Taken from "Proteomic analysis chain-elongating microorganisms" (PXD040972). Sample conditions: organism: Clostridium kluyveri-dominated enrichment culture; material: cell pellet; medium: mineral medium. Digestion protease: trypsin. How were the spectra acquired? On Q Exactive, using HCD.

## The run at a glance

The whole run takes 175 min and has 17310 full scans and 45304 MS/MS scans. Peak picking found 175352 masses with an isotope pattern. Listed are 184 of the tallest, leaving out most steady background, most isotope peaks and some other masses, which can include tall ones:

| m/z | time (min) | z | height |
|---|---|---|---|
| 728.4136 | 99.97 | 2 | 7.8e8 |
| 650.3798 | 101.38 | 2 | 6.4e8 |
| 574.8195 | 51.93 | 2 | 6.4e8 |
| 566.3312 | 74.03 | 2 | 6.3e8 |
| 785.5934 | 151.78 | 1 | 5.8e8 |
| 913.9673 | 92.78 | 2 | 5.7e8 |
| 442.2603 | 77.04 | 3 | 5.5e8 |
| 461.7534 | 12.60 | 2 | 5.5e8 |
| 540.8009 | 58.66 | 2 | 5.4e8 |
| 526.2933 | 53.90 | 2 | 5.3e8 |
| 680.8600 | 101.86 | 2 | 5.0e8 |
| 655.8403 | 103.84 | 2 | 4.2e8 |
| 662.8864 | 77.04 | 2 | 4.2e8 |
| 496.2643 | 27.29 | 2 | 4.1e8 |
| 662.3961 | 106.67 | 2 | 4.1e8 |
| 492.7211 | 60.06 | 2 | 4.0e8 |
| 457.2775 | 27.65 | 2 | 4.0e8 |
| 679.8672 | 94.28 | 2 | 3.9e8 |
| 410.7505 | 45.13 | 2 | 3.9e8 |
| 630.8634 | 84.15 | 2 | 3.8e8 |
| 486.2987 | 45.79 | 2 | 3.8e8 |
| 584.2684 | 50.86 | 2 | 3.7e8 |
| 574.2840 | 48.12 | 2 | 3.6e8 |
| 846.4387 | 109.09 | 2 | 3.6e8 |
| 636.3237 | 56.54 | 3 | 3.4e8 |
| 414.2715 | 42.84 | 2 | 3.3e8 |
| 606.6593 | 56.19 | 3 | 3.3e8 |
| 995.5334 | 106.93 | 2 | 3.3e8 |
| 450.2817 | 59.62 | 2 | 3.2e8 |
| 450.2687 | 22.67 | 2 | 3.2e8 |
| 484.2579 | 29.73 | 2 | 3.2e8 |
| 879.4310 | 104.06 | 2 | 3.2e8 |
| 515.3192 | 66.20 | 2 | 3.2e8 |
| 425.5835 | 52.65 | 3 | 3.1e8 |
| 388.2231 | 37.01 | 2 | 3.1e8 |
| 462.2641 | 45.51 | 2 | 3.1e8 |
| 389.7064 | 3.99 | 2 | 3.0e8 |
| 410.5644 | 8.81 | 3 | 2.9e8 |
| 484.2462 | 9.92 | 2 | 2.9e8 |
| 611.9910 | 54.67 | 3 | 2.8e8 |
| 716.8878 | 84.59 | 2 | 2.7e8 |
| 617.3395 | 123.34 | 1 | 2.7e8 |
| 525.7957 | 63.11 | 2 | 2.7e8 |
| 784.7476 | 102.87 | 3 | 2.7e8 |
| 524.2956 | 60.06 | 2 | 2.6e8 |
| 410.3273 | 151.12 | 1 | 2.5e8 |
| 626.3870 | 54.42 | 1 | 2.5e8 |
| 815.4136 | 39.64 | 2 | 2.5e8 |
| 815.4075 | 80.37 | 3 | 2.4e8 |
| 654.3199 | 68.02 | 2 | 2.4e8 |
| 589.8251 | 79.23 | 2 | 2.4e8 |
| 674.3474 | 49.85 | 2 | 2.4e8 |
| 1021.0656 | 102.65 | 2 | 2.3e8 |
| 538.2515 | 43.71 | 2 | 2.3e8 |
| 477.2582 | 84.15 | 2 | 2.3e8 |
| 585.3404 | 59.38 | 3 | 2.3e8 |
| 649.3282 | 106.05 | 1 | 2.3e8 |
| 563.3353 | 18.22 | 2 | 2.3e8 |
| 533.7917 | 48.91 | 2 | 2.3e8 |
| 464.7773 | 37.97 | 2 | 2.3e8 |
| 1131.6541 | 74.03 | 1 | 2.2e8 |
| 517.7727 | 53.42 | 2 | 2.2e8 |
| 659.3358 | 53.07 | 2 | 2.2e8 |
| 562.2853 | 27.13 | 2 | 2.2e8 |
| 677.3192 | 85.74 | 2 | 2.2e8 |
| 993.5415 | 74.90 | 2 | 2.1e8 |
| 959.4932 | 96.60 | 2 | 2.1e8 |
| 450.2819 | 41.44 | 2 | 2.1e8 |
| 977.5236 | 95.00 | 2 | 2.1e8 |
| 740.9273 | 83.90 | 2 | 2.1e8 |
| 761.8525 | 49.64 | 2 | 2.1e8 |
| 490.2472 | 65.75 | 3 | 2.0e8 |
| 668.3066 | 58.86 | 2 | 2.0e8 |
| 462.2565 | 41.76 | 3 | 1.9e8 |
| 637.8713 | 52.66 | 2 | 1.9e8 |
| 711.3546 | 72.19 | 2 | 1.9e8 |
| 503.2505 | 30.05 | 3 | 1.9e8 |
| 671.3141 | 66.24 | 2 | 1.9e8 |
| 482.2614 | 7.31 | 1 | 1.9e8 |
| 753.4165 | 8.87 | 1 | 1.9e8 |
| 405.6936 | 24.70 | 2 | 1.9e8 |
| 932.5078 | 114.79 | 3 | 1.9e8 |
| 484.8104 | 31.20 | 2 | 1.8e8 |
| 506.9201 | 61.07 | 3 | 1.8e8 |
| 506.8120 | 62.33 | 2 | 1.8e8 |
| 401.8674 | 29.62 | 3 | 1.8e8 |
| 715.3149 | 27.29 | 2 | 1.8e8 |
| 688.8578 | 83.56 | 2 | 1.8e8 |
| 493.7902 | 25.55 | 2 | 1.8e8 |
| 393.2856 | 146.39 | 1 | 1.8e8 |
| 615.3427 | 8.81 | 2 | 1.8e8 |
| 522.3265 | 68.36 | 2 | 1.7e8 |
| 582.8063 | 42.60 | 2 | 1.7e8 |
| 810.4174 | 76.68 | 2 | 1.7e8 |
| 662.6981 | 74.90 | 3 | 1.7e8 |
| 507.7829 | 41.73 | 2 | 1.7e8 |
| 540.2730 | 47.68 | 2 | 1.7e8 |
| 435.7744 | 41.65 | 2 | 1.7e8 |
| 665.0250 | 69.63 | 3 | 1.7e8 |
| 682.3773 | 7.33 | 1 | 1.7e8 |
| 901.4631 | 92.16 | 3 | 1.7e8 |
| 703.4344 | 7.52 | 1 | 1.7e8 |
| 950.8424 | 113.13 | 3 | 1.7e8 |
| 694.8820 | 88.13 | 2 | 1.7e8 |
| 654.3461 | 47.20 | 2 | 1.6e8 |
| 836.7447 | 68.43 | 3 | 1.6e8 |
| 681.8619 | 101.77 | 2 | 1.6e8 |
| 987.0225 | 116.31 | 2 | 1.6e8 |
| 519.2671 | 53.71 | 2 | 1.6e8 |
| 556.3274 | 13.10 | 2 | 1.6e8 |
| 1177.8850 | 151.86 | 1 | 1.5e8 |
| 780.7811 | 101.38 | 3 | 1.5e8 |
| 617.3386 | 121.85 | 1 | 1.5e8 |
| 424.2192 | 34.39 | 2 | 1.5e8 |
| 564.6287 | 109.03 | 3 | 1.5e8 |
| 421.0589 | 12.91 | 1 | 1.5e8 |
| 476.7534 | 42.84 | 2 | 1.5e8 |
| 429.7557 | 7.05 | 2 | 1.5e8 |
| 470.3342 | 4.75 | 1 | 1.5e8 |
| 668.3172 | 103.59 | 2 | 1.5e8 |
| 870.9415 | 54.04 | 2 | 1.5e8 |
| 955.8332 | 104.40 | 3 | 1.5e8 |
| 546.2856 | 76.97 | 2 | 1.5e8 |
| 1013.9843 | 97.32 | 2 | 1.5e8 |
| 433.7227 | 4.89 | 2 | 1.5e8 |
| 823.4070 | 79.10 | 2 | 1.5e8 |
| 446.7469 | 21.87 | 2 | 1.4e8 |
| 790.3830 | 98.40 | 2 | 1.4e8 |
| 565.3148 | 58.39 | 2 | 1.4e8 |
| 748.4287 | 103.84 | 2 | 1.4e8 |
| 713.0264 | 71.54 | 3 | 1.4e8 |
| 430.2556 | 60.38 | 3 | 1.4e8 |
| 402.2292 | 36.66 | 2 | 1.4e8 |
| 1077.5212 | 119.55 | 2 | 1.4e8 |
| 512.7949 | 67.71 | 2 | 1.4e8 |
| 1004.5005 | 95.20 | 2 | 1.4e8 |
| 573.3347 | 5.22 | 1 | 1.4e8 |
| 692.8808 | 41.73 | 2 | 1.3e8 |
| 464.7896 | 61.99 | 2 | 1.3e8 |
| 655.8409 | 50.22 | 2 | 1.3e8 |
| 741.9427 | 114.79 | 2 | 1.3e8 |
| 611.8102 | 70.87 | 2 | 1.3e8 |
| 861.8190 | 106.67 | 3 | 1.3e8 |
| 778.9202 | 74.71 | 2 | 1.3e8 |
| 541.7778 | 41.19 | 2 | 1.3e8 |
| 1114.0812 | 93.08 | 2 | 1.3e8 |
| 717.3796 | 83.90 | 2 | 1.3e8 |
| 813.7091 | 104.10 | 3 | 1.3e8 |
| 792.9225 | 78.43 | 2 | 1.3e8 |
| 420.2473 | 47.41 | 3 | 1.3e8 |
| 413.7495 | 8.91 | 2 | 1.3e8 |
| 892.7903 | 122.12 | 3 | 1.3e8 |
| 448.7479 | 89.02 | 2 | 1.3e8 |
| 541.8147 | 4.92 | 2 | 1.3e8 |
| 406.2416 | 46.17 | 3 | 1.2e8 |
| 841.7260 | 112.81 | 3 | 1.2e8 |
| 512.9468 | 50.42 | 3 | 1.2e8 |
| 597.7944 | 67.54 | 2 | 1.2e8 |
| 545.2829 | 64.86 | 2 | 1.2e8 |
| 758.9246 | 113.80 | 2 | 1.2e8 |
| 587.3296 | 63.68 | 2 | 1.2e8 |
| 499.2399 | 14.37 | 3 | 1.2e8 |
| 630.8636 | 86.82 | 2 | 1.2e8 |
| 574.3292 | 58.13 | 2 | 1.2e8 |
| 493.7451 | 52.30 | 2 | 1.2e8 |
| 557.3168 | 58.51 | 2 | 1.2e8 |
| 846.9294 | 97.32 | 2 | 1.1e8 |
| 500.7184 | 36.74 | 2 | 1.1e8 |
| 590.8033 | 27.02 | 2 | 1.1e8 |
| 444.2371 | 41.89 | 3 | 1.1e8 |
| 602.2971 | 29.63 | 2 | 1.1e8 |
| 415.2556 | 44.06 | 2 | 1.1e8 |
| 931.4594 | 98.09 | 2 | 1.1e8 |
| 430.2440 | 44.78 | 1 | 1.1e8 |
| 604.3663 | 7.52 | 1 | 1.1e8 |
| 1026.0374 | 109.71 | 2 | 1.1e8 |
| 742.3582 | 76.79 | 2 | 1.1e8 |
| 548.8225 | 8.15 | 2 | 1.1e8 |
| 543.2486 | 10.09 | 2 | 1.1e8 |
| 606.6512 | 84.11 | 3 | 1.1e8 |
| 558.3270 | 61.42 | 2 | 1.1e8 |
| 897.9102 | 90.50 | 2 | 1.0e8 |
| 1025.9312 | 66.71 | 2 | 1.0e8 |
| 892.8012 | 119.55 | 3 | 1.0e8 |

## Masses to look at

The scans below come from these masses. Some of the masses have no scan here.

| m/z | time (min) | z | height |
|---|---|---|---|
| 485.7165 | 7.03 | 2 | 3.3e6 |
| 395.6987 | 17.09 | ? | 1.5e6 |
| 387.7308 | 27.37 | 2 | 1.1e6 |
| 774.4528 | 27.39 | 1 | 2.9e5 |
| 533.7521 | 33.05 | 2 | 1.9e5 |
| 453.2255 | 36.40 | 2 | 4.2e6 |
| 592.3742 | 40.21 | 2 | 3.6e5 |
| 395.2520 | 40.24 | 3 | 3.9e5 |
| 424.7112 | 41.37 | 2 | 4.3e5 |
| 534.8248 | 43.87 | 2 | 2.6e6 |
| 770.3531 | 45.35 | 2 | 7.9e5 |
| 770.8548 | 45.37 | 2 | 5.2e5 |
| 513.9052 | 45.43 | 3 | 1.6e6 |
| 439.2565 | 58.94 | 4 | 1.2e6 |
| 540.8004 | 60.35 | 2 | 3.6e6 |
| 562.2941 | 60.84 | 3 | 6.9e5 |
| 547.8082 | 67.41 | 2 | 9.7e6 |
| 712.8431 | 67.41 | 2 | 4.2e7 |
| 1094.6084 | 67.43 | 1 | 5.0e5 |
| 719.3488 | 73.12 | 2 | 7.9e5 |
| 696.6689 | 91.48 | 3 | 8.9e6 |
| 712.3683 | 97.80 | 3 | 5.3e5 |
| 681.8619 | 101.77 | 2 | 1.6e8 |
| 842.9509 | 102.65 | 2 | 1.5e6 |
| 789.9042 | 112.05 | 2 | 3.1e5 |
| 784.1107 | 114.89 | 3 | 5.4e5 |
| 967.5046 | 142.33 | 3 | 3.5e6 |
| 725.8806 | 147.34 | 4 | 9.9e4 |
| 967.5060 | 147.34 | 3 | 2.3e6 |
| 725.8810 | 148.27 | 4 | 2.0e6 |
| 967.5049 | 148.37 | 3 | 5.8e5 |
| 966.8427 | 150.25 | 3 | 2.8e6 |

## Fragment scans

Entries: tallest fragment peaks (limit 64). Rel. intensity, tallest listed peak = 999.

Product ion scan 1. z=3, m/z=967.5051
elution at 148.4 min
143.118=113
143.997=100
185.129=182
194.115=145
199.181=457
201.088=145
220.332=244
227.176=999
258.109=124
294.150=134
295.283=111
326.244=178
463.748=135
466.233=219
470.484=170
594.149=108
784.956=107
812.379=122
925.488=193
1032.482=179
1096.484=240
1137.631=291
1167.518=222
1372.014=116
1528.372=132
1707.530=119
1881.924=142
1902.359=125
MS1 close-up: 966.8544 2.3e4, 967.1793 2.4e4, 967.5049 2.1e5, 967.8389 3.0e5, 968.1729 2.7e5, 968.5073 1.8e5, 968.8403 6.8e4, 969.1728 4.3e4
What it could be:
  ILVPMINEAVGILAEGIASAEDIDTAM(ox)K - high
What each peak is:
int LA	185.13
a2	199.18
int EA	201.09
b2	227.18
int AEG	258.11
y2	294.15
b3	326.24
y4	466.23
y10-CH4SO	1032.48
y10	1096.48
b11	1137.63
y11	1167.52

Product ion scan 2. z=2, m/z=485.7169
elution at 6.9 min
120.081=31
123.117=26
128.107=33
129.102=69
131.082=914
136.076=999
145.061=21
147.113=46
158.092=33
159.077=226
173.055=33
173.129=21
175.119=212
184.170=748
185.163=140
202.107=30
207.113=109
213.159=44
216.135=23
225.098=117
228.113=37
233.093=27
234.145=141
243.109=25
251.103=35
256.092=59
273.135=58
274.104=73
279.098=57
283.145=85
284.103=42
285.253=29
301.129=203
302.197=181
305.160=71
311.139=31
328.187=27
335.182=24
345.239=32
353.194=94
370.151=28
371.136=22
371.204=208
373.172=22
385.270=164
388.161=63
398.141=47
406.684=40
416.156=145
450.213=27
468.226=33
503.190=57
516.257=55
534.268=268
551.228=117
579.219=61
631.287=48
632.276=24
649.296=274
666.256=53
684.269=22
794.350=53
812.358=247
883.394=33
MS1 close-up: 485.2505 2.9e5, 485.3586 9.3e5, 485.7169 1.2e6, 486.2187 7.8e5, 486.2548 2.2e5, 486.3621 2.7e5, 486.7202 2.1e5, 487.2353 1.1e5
What it could be:
  SAYDYHSK - very high
What each peak is:
y1-H2O	129.10
a2	131.08
immonium Y	136.08
y1	147.11
b2	159.08
y2-H2O	216.14
int HS	225.10
y2	234.15
int YD-CO	251.10
int YH-CO	273.14
int YD	279.10
int YH	301.13
y3-H2O	353.19
int YHS-H2O	370.15
y3	371.20
int YHS	388.16
y6++	406.68
int DYH	416.16
int DYHS	503.19
y4-H2O	516.26
y4	534.27
int YDYH	579.22
y5-H2O	631.29
y5	649.30
y6-H2O	794.35
y6	812.36
y7	883.39

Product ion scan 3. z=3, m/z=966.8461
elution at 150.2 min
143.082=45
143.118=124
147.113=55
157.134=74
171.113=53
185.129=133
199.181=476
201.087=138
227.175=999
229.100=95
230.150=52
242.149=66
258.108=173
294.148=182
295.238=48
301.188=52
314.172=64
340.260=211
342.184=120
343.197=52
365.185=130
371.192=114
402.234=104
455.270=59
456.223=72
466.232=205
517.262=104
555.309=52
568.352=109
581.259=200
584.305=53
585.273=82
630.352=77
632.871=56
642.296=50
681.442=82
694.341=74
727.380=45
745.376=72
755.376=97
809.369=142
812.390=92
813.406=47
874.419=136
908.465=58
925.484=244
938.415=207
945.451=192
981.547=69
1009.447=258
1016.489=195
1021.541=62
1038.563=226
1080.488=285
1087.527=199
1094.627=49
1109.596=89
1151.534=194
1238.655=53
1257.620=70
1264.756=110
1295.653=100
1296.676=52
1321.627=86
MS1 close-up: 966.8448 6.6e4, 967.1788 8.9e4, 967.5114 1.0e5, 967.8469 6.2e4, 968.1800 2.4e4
What it could be: not identified

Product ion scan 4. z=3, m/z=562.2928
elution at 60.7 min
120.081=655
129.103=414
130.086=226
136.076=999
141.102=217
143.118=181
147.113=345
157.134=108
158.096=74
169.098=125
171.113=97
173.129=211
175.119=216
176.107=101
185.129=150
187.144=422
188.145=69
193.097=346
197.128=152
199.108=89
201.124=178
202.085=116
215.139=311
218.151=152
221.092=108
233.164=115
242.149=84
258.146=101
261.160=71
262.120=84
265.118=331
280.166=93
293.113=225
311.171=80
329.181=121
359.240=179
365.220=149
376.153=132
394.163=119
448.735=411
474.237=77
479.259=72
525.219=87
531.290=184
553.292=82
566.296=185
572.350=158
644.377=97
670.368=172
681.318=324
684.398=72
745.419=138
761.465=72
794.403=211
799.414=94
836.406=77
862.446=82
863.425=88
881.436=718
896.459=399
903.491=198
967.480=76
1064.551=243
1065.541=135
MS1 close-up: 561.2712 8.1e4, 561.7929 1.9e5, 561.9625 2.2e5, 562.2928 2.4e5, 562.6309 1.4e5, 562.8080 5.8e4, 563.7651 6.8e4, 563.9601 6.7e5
What it could be:
  YETILPAPESSHAIR with an M+1 precursor - very high
What each peak is:
immonium Y	136.08
y1	175.12
a2	265.12
b2	293.11
y3	359.24
b3-H2O	376.15
b3	394.16
y8++	448.74
y5-NH3	566.30
y6	670.37
y7	799.41
y8	896.46
y10	1064.55

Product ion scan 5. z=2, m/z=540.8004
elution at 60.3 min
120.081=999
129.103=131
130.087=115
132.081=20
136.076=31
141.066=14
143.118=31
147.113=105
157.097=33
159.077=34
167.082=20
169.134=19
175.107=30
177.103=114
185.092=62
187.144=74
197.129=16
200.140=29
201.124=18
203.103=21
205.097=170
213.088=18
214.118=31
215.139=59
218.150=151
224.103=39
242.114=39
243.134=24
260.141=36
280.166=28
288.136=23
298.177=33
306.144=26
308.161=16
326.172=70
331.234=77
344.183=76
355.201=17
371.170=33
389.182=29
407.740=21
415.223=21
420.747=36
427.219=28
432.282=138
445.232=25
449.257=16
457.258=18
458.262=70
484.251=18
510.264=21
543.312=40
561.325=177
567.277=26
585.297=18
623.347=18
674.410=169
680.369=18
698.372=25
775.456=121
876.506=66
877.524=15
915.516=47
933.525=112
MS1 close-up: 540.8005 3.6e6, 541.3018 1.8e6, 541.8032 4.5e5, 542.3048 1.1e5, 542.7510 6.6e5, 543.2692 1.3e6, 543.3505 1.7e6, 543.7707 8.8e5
What it could be:
  FGTTIETLAK - very high
What each peak is:
immonium F	120.08
y1-H2O	129.10
y1-NH3	130.09
int GT-H2O	141.07
y1	147.11
int GT	159.08
int TT-CO	175.11
a2	177.10
int TT-H2O	185.09
int TI-CO	187.14
int TI-H2O	197.13
y2-H2O	200.14
y2-NH3	201.12
int TT	203.10
b2	205.10
int TI	215.14
y2	218.15
int IE	243.13
b3-H2O	288.14
b3	306.14
int TIE-H2O	326.17
y3	331.23
int TIE	344.18
b4-H2O	389.18
y4	432.28
int TTIE	445.23
y9-H2O++	458.26
y5-H2O	543.31
y5	561.33
y6	674.41
y7	775.46
y8	876.51
y9-H2O	915.52
y9	933.53

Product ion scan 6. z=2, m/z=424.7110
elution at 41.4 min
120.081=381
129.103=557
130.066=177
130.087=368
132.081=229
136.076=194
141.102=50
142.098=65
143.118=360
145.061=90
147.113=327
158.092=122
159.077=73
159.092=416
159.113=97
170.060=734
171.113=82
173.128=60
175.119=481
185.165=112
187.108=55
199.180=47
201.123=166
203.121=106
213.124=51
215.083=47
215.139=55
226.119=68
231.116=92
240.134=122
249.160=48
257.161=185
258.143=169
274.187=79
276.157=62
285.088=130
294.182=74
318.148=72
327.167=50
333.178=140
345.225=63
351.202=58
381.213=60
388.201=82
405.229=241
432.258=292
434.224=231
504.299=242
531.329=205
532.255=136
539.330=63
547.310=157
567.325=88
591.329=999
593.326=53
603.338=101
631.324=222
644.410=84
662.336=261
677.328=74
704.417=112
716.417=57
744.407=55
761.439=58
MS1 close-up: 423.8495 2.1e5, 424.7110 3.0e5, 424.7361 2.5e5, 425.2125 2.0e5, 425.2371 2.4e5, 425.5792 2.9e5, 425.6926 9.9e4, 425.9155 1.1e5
What it could be:
  WDITGEK - very high
What each peak is:
y1-H2O	129.10
y1-NH3	130.09
y1	147.11
immonium W	159.09
y2-H2O	258.14
y2	276.16
y3	333.18
y4	434.22
y5	547.31
y6	662.34

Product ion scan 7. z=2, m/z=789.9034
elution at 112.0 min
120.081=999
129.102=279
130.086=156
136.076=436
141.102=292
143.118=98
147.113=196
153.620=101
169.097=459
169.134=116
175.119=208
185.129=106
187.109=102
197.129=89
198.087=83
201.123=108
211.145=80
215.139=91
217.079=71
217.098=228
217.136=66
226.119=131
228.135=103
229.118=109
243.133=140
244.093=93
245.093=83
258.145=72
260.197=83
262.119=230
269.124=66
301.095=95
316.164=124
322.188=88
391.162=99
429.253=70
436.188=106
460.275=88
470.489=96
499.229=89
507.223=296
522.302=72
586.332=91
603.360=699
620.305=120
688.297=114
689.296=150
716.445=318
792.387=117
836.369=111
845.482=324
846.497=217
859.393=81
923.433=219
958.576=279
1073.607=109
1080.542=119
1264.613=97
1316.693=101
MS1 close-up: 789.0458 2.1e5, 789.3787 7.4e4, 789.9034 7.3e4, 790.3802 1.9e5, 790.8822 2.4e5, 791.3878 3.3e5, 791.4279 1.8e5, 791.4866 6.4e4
What it could be:
  FNENDLEIPAFLR with an M+1 precursor - very high
What each peak is:
immonium F	120.08
y1	175.12
b2-NH3	245.09
b2	262.12
int PAF	316.16
b3	391.16
int IPAF	429.25
y5-NH3	586.33
y5	603.36
y6	716.45
y7	845.48
y8	958.58
y9	1073.61
y11	1316.69

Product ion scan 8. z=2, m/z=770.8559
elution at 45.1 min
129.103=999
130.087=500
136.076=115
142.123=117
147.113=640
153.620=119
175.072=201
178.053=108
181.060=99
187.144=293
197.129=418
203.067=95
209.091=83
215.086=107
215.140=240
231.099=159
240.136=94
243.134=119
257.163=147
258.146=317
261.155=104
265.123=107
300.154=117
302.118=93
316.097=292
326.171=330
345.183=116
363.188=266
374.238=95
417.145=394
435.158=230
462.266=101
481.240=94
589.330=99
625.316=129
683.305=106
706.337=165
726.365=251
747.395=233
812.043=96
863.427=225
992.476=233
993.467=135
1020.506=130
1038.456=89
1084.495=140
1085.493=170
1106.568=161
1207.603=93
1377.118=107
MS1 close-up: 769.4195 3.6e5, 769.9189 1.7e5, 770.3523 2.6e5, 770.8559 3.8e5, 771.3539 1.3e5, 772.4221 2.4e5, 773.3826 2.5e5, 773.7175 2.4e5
What it could be:
  DSMTIEHTYVSEK with an M+1 precursor - very high
What each peak is:
y1-H2O	129.10
y1-NH3	130.09
immonium Y	136.08
y1	147.11
a2	175.07
int TI-CO	187.14
int TI-H2O	197.13
b2	203.07
int TI	215.14
int IE	243.13
y2-H2O	258.15
b3-H2O	316.10
y3-H2O	345.18
y3	363.19
b4-H2O	417.15
b4	435.16
int TIEH	481.24
y5	625.32
y6	726.37
y7	863.43
y8	992.48

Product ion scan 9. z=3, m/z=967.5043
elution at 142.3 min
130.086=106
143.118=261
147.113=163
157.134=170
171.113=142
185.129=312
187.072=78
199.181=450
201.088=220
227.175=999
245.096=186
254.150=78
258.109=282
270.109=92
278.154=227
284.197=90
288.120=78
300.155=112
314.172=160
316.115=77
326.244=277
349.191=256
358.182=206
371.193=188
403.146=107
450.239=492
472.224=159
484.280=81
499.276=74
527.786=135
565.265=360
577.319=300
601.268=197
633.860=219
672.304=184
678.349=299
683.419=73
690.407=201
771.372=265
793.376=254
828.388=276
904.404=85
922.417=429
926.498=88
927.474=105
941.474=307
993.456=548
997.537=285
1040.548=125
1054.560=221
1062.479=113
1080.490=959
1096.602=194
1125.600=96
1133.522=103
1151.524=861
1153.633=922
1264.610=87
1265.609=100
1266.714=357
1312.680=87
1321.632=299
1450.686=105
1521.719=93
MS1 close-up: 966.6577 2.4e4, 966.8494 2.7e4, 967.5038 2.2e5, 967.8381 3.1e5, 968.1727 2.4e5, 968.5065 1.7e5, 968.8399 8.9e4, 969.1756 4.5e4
What it could be:
  ILVPM(ox)INEAVGILAEGIASAEDIDTAMK - very high
What each peak is:
y1-NH3	130.09
int AV-CO	143.12
y1	147.11
int LA-CO	157.13
int AV	171.11
int LA	185.13
int EG	187.07
a2	199.18
int EA	201.09
b2	227.18
int PM(ox)	245.10
int AEG	258.11
int SAE-H2O	270.11
y2	278.15
int GIL	284.20
int SAE	288.12
int EAV	300.16
int LAE	314.17
int AED	316.12
b3	326.24
y3	349.19
int PM(ox)I	358.18
int LAEG	371.19
int SAED	403.15
y4	450.24
int PM(ox)IN	472.22
y5	565.27
int PM(ox)INE	601.27
int PM(ox)INEA	672.30
y6	678.35
b6	683.42
y7	793.38
y8-H2O	904.40
y8	922.42
b8	926.50
y9	993.46
b9	997.54
y10-H2O	1062.48
y10	1080.49
b10	1096.60
y11-H2O	1133.52
y11	1151.52
b11	1153.63
y12	1264.61
y12 isotope	1265.61
b12	1266.71
y13	1321.63
y14	1450.69
y15	1521.72

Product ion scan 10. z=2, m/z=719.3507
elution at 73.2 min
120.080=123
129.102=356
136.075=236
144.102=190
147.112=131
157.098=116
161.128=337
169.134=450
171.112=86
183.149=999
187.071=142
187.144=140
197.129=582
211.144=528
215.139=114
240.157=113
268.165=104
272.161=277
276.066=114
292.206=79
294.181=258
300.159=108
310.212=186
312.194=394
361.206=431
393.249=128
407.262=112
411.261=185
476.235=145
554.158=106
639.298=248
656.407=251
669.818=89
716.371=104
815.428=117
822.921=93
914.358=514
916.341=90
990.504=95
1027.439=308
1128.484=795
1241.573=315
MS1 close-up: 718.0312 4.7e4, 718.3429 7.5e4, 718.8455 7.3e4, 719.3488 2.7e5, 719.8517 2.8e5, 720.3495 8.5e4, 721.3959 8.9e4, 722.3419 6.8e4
What it could be:
  VPLTIC(cam)DYDAE(me)K - high
What each peak is:
y1-H2O	129.10
immonium Y	136.08
y1	147.11
a2	169.13
int PL-CO	183.15
int DA	187.07
int LT-CO	187.14
b2	197.13
int PL	211.14
int LT	215.14
y2-H2O	272.16
int C(cam)D	276.07
b3-H2O	292.21
int PLT-H2O	294.18
b3	310.21
int PLT	312.19
y3	361.21
b4-H2O	393.25
b4	411.26
y4	476.24
int C(cam)DYD	554.16
y5	639.30
y11++	669.82
y7	914.36
y8	1027.44
y9	1128.48
y10	1241.57

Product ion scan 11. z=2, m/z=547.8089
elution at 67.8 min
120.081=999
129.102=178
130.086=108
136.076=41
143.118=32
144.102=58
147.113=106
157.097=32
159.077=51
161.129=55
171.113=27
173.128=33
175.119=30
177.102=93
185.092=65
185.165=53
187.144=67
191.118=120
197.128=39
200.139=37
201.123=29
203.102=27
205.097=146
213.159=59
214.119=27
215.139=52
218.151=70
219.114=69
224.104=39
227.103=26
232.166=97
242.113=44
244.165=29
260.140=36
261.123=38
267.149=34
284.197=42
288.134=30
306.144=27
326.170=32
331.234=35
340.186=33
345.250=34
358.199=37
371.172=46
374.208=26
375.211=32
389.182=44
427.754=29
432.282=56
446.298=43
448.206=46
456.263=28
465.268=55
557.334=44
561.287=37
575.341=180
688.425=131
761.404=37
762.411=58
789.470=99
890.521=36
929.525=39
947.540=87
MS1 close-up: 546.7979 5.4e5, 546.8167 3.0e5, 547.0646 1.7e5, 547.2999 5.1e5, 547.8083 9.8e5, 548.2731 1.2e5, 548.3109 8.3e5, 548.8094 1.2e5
Against scan 5, the neutral mass is about 14.02 Da heavier. The peaks in common include scan 5's b2, b3, y1, y2, y3 and y4. Moved by the same mass: scan 5's y5 to 575.34, y6 to 688.43, y7 to 789.47, y8 to 890.52, y9 to 947.54.
What it could be:
  FGTTIE(me)TLAK - high
What each peak is:
immonium F	120.08
y1-H2O	129.10
y1-NH3	130.09
y1	147.11
int GT	159.08
a2	177.10
int TT-H2O	185.09
int TI-CO	187.14
int TI-H2O	197.13
y2-H2O	200.14
y2-NH3	201.12
int TT	203.10
b2	205.10
int TI	215.14
y2	218.15
b3-H2O	288.13
b3	306.14
y3	331.23
int TIE(me)-H2O	340.19
int TIE(me)	358.20
b4-H2O	389.18
y4	432.28
y9-H2O++	465.27
y5-H2O	557.33
y5	575.34
y6	688.43
y7	789.47
y8	890.52
y9-H2O	929.53
y9	947.54

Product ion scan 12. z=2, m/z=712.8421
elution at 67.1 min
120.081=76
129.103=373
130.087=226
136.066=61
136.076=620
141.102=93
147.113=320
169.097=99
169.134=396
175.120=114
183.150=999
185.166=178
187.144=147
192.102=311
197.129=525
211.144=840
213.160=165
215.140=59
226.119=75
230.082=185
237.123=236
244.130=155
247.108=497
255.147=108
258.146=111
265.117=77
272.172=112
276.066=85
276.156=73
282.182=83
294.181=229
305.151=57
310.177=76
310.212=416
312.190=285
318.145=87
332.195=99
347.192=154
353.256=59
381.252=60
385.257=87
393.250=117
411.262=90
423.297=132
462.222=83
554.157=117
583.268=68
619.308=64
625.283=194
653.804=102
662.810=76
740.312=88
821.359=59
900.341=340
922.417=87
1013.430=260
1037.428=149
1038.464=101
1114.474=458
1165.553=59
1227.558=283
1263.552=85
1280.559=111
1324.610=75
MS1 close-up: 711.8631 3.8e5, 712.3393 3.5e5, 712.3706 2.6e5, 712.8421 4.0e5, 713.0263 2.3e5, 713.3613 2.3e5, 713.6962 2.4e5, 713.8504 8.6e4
What it could be:
  VPLTIC(cam)DYDAEK with an M+1 precursor - very high
What each peak is:
y1-H2O	129.10
y1-NH3	130.09
immonium Y	136.08
y1	147.11
a2	169.13
int PL-CO	183.15
int LT-CO	187.14
b2	197.13
int PL	211.14
int LT	215.14
y2-H2O	258.15
int C(cam)D	276.07
y2	276.16
int PLT-H2O	294.18
b3	310.21
int PLT	312.19
y3	347.19
b4-H2O	393.25
b4	411.26
y4	462.22
int C(cam)DYD	554.16
y5	625.28
y11-H2O++	653.80
y11++	662.81
y6	740.31
y7	900.34
y8	1013.43
y9	1114.47
y10	1227.56
y11	1324.61

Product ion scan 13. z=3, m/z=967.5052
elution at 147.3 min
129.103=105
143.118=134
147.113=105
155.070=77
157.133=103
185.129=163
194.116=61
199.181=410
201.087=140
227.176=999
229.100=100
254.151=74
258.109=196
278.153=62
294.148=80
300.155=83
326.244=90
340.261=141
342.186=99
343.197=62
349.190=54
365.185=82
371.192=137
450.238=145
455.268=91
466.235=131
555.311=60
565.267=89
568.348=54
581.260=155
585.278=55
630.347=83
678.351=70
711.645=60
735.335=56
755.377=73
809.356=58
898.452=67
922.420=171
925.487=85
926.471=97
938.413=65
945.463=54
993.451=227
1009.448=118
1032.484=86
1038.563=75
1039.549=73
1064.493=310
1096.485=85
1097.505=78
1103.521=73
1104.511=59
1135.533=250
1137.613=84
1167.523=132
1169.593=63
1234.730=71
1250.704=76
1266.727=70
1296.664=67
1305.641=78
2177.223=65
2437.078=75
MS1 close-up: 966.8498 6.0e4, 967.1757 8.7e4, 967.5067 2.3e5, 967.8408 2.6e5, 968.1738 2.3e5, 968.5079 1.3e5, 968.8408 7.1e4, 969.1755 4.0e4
Same precursor as scan 1. The peaks in common include that scan's b2, b3, y2, y4, y10 and y11.
What it could be:
  ILVPMINEAVGILAEGIASAEDIDTAM(ox)K - very high
What each peak is:
y1-H2O	129.10
y1	147.11
a2	199.18
b2	227.18
int AEG	258.11
y2	294.15
int EAV	300.16
b3	326.24
int PMI	342.19
int IASA	343.20
y3	365.19
int LAEG	371.19
y4	466.24
y5	581.26
y6-CH4SO	630.35
y8	938.41
y9	1009.45
y10-CH4SO	1032.48
y10	1096.49
y11-CH4SO	1103.52
y11	1167.52
b12	1250.70

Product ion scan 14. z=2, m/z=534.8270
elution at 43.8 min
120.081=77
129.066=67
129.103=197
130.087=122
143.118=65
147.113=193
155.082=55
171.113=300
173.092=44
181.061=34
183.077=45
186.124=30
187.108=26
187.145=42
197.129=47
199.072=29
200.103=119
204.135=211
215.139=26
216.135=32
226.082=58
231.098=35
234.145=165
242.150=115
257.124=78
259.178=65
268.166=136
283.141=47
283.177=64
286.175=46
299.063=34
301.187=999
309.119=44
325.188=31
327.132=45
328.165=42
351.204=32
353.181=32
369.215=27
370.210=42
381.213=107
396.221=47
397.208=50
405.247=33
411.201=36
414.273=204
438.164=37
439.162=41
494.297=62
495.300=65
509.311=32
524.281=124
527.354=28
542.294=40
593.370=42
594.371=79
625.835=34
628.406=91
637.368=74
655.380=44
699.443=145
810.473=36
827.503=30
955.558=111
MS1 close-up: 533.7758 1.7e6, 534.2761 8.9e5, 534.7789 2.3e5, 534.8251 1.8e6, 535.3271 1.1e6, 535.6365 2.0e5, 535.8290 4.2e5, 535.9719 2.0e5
What it could be:
  IGAQATILPGK - high
What each peak is:
int GA	129.07
y1-H2O	129.10
y1-NH3	130.09
a2	143.12
y1	147.11
int PG	155.08
b2	171.11
int AT	173.09
y2-H2O	186.12
y2-NH3	187.11
int TI-CO	187.15
int TI-H2O	197.13
int AQ	200.10
y2	204.14
int TI	215.14
b3	242.15
int GAQ	257.12
int LPG	268.17
y3-H2O	283.18
int ATI	286.18
y3	301.19
int GAQA	328.17
b4-NH3	353.18
b4	370.21
y8-H2O++	405.25
y4	414.27
b6-H2O	524.28
y5	527.35
b6	542.29
y6	628.41
b7-H2O	637.37
b7	655.38
y7	699.44
y8-NH3	810.47
y8	827.50
y10	955.56

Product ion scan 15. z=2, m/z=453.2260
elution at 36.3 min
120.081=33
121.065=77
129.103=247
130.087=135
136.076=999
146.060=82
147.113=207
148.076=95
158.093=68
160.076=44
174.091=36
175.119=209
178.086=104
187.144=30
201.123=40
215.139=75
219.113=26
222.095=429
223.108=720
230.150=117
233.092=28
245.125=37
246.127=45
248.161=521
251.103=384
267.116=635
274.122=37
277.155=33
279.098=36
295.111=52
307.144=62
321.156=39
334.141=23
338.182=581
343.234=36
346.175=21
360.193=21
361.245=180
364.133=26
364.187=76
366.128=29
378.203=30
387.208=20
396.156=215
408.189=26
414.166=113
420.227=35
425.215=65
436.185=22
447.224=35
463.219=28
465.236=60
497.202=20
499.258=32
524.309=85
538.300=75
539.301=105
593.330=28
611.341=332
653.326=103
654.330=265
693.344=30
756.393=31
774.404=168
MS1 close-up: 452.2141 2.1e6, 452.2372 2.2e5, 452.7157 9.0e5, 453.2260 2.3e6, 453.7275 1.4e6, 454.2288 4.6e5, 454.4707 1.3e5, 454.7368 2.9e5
What it could be:
  MYSYITK - very high
What each peak is:
y1-H2O	129.10
y1-NH3	130.09
immonium Y	136.08
y1	147.11
int IT-CO	187.14
int IT	215.14
int YS-CO	223.11
y2-H2O	230.15
int YS-H2O	233.09
y2	248.16
int YS	251.10
a2	267.12
int YI	277.16
b2	295.11
y3-H2O	343.23
int SYI-H2O	346.18
int YIT-H2O	360.19
y3	361.25
b3-H2O	364.13
int SYI	364.19
int YIT	378.20
int YSY-H2O	396.16
int YSY	414.17
int SYIT	465.24
y4	524.31
y5-H2O	593.33
y5	611.34
y6-H2O	756.39
y6	774.40

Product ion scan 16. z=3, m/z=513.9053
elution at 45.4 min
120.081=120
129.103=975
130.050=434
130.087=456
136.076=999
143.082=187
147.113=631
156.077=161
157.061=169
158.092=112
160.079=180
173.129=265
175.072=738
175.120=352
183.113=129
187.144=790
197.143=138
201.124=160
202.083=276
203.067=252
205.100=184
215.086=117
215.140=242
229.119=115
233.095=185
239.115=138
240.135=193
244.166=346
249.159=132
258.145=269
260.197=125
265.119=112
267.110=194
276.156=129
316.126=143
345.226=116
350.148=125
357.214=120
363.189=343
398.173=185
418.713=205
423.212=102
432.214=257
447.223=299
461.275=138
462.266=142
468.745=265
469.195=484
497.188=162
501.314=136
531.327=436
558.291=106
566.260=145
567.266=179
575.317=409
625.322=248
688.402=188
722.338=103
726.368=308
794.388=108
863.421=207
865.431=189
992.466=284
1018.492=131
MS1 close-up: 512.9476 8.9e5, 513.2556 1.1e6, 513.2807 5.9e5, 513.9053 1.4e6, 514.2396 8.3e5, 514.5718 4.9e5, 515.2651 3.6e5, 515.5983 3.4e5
What it could be:
  DSMTIEHTYVSEK - very high
What each peak is:
y1-H2O	129.10
y1-NH3	130.09
immonium Y	136.08
y1	147.11
a2	175.07
b2	203.07
y2-H2O	258.15
y2	276.16
y3	363.19
y7-H2O++	423.21
y7++	432.21
y5	625.32
y6	726.37
y7	863.42
y8	992.47

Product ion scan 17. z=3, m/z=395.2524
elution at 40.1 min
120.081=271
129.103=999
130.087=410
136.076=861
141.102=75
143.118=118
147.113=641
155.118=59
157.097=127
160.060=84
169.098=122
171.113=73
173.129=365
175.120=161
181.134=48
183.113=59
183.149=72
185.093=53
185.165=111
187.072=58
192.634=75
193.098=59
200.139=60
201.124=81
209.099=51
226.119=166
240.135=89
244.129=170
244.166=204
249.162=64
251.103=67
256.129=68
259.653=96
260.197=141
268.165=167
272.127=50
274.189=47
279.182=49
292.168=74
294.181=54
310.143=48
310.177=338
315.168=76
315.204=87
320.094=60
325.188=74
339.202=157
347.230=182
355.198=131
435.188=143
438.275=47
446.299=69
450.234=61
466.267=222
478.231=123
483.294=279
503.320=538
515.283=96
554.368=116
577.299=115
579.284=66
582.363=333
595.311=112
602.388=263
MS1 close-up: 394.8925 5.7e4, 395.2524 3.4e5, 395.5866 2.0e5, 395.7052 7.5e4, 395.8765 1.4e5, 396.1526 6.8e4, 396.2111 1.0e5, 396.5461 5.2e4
What it could be:
  KVSPAVVGVSIK - very high
What each peak is:
y1-H2O	129.10
y1-NH3	130.09
y1	147.11
int GVS-H2O	226.12
int GVS	244.13
int SPA	256.13
y2	260.20
int PAV	268.17
b3	315.20
y3	347.23
int VSPA	355.20
y4	446.30
b5-NH3	466.27
b5	483.29
y5	503.32
a6	554.37
b6	582.36
y6	602.39

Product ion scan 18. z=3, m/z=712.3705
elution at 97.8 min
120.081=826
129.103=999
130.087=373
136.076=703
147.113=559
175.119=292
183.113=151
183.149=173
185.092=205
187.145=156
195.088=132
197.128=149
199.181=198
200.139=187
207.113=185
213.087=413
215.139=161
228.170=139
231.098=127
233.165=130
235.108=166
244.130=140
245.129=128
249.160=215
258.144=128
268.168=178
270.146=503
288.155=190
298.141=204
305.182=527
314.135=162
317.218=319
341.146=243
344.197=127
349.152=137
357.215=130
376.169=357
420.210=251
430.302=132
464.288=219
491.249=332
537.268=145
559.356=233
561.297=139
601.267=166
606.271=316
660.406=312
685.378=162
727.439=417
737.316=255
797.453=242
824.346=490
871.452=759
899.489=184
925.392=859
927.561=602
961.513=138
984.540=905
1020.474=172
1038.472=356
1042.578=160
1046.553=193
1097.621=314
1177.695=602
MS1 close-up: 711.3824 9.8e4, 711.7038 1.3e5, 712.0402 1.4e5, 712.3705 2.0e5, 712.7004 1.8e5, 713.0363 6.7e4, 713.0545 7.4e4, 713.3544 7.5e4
What it could be:
  KVESLGAGEILLTSMDADGTK - very high
What each peak is:
y1-H2O	129.10
y1-NH3	130.09
y1	147.11
b2	228.17
int SLG	258.14
y3-NH3	288.16
y3	305.18
b3	357.22
y4	420.21
y5	491.25
y6	606.27
b7	685.38
y7	737.32
y8	824.35
b9	871.45
y9	925.39
b10	984.54
y10-H2O	1020.47
y10	1038.47
b11	1097.62

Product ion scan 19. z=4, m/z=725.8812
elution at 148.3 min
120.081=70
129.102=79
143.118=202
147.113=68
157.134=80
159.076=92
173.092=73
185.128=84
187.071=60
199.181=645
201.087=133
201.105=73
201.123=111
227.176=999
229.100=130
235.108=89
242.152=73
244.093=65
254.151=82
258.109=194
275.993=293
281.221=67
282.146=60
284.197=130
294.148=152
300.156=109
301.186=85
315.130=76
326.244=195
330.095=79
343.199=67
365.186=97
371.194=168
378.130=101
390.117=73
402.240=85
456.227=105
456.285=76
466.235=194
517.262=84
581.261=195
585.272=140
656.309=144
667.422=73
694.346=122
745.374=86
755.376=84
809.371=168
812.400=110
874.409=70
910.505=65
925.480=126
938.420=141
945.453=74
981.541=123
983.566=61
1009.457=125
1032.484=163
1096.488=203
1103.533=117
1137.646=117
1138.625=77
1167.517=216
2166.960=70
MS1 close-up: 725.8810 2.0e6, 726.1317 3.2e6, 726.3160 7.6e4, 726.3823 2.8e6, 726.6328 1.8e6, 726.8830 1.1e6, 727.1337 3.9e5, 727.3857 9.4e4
Same neutral mass as scan 13, at another charge. The peaks in common include scan 13's y2, y3, y4, y5, y8, y9, y10 and y11.
What it could be:
  ILVPMINEAVGILAEGIASAEDIDTAM(ox)K - very high
What each peak is:
y1-H2O	129.10
y1	147.11
int LA-CO	157.13
int AS	159.08
int TA	173.09
int LA	185.13
int EG	187.07
a2	199.18
int EA	201.09
int PM-CO	201.11
b2	227.18
int PM	229.10
int GIA	242.15
int NE	244.09
int AEG	258.11
int EAV-H2O	282.15
int GIL	284.20
y2	294.15
int EAV	300.16
y3-CH4SO	301.19
int NEA	315.13
b3	326.24
int IASA	343.20
y3	365.19
int LAEG	371.19
int PMIN	456.23
y4	466.24
y5-CH4SO	517.26
y5	581.26
int PMINE	585.27
int PMINEA	656.31
b6	667.42
y6	694.35
y7-CH4SO	745.37
y7	809.37
b8	910.51
y8	938.42
y9-CH4SO	945.45
b9	981.54
y9	1009.46
y10-CH4SO	1032.48
y10	1096.49
b11	1137.65
y11	1167.52

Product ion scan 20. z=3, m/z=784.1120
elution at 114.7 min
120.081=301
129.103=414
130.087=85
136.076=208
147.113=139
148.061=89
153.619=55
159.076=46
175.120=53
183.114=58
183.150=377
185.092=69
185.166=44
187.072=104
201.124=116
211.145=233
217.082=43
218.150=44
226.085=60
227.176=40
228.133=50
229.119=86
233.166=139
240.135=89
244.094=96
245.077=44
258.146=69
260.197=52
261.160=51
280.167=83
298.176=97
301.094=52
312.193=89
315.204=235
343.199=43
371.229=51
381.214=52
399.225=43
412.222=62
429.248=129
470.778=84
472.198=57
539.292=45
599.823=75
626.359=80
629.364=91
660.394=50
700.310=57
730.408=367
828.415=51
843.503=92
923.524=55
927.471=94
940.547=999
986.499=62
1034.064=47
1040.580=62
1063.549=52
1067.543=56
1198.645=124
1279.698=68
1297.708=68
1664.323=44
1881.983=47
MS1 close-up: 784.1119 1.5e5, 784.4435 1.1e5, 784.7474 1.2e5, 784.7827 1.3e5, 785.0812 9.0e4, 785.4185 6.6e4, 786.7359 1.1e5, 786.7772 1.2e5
What it could be:
  VENELDKVLTGVLPITSINPAK - very high
What each peak is:
y1-H2O	129.10
y1-NH3	130.09
y1	147.11
int TG	159.08
int LP-CO	183.15
a2	201.12
int LP	211.15
y2	218.15
int IN	228.13
b2	229.12
int TGV-H2O	240.14
int EN	244.09
int TGV	258.15
y3-NH3	298.18
int PIT	312.19
y3	315.20
int DKV	343.20
int VLTG	371.23
int PITS	399.23
y4-NH3	412.22
y4	429.25
y9++	470.78
b4	472.20
b11++	599.82
y6	629.36
b6	700.31
y7	730.41
b7	828.42
y8	843.50
y9-NH3	923.52
b8	927.47
y9	940.55
b9	1040.58
b11	1198.65
b12-H2O	1279.70
b12	1297.71

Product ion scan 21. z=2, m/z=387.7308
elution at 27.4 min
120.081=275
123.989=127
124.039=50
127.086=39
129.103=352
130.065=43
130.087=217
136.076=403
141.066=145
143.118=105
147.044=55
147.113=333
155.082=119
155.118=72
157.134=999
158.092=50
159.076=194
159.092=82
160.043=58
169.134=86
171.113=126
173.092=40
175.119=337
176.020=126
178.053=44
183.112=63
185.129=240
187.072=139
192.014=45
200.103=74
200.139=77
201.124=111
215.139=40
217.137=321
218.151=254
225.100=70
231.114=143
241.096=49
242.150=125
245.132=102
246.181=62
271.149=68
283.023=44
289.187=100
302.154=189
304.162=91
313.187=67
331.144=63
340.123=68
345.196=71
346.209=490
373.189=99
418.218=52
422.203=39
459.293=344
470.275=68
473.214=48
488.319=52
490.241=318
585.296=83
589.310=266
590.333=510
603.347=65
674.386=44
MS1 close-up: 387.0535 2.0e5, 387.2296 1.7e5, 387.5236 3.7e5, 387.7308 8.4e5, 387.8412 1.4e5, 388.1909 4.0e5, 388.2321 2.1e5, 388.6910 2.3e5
What it could be:
  ALMIGAAK - very high
What each peak is:
y1-H2O	129.10
y1-NH3	130.09
y1	147.11
a2	157.13
b2	185.13
int GAA	200.10
y2-H2O	200.14
y2-NH3	201.12
y2	218.15
int IGA	242.15
y3	289.19
int MIG	302.15
int IGAA	313.19
y4	346.21
int MIGA	373.19
y5	459.29
y6	590.33

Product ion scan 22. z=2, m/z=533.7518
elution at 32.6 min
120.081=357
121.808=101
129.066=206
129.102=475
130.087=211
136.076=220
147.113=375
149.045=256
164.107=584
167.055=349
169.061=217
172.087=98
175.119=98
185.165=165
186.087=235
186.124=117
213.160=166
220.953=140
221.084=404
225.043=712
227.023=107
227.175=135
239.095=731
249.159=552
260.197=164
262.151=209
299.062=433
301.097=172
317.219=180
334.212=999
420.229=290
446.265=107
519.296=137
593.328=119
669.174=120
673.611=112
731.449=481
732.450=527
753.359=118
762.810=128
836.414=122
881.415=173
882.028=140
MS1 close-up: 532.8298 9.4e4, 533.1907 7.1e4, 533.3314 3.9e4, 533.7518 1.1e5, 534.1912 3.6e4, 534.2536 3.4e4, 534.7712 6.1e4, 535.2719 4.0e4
What it could be:
  GQQC(cam)FEGLK - very high
What each peak is:
immonium F	120.08
y1-H2O	129.10
y1-NH3	130.09
y1	147.11
b2-NH3	169.06
b2	186.09
y2	260.20
y3	317.22
y4	446.27
y5	593.33
y6	753.36
y7	881.42

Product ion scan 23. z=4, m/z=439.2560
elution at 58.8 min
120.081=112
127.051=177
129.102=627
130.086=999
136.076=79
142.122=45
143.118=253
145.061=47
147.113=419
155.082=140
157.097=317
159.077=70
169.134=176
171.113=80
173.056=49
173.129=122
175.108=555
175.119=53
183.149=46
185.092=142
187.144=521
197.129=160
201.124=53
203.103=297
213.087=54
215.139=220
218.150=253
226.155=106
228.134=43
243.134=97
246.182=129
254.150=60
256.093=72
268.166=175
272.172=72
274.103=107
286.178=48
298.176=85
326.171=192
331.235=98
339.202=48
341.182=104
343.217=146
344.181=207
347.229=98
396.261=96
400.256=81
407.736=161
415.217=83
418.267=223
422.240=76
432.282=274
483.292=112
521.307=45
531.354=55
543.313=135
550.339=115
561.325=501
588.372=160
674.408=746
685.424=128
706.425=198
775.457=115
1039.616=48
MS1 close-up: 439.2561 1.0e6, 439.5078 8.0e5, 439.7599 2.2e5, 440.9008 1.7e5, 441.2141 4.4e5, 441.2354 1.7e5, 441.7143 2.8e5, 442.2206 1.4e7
What it could be:
  GDTITVKPVASPGIATVK - very high
What each peak is:
y1-H2O	129.10
y1-NH3	130.09
a2	145.06
y1	147.11
b2	173.06
y4-NH3++	201.12
y2	246.18
b3-H2O	256.09
int PVA	268.17
b3	274.10
y6-NH3++	286.18
int PGIA	339.20
y7++	343.22
y3	347.23
int KPVA	396.26
y4-H2O	400.26
y4	418.27
y5	531.35
y6	588.37
y7	685.42
y11	1039.62

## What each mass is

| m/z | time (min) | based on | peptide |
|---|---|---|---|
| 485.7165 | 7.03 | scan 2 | SAYDYHSK |
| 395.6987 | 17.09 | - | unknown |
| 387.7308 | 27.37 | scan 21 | ALMIGAAK |
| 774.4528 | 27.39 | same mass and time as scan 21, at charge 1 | ALMIGAAK |
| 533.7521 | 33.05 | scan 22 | GQQC(cam)FEGLK |
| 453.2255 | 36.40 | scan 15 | MYSYITK |
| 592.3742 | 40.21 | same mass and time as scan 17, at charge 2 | KVSPAVVGVSIK |
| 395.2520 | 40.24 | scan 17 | KVSPAVVGVSIK |
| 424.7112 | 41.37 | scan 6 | WDITGEK |
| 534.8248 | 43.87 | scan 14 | IGAQATILPGK |
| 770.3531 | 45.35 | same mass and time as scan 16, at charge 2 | DSMTIEHTYVSEK |
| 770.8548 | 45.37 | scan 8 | DSMTIEHTYVSEK with an M+1 precursor |
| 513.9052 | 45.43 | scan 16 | DSMTIEHTYVSEK |
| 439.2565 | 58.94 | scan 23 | GDTITVKPVASPGIATVK |
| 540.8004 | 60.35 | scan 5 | FGTTIETLAK |
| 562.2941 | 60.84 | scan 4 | YETILPAPESSHAIR with an M+1 precursor |
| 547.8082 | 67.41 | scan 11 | FGTTIE(me)TLAK |
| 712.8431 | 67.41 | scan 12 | VPLTIC(cam)DYDAEK with an M+1 precursor |
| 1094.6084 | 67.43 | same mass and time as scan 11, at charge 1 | FGTTIE(me)TLAK |
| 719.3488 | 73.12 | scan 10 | VPLTIC(cam)DYDAE(me)K |
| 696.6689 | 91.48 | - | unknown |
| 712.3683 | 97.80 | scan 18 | KVESLGAGEILLTSMDADGTK |
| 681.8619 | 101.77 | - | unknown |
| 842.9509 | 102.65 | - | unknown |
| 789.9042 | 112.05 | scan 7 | FNENDLEIPAFLR with an M+1 precursor |
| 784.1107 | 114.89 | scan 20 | VENELDKVLTGVLPITSINPAK |
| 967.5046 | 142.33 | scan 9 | ILVPM(ox)INEAVGILAEGIASAEDIDTAMK |
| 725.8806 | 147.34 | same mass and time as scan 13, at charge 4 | ILVPMINEAVGILAEGIASAEDIDTAM(ox)K |
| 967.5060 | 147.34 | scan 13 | ILVPMINEAVGILAEGIASAEDIDTAM(ox)K |
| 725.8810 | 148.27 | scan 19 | ILVPMINEAVGILAEGIASAEDIDTAM(ox)K |
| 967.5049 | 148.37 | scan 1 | ILVPMINEAVGILAEGIASAEDIDTAM(ox)K |
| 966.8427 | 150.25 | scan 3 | unknown |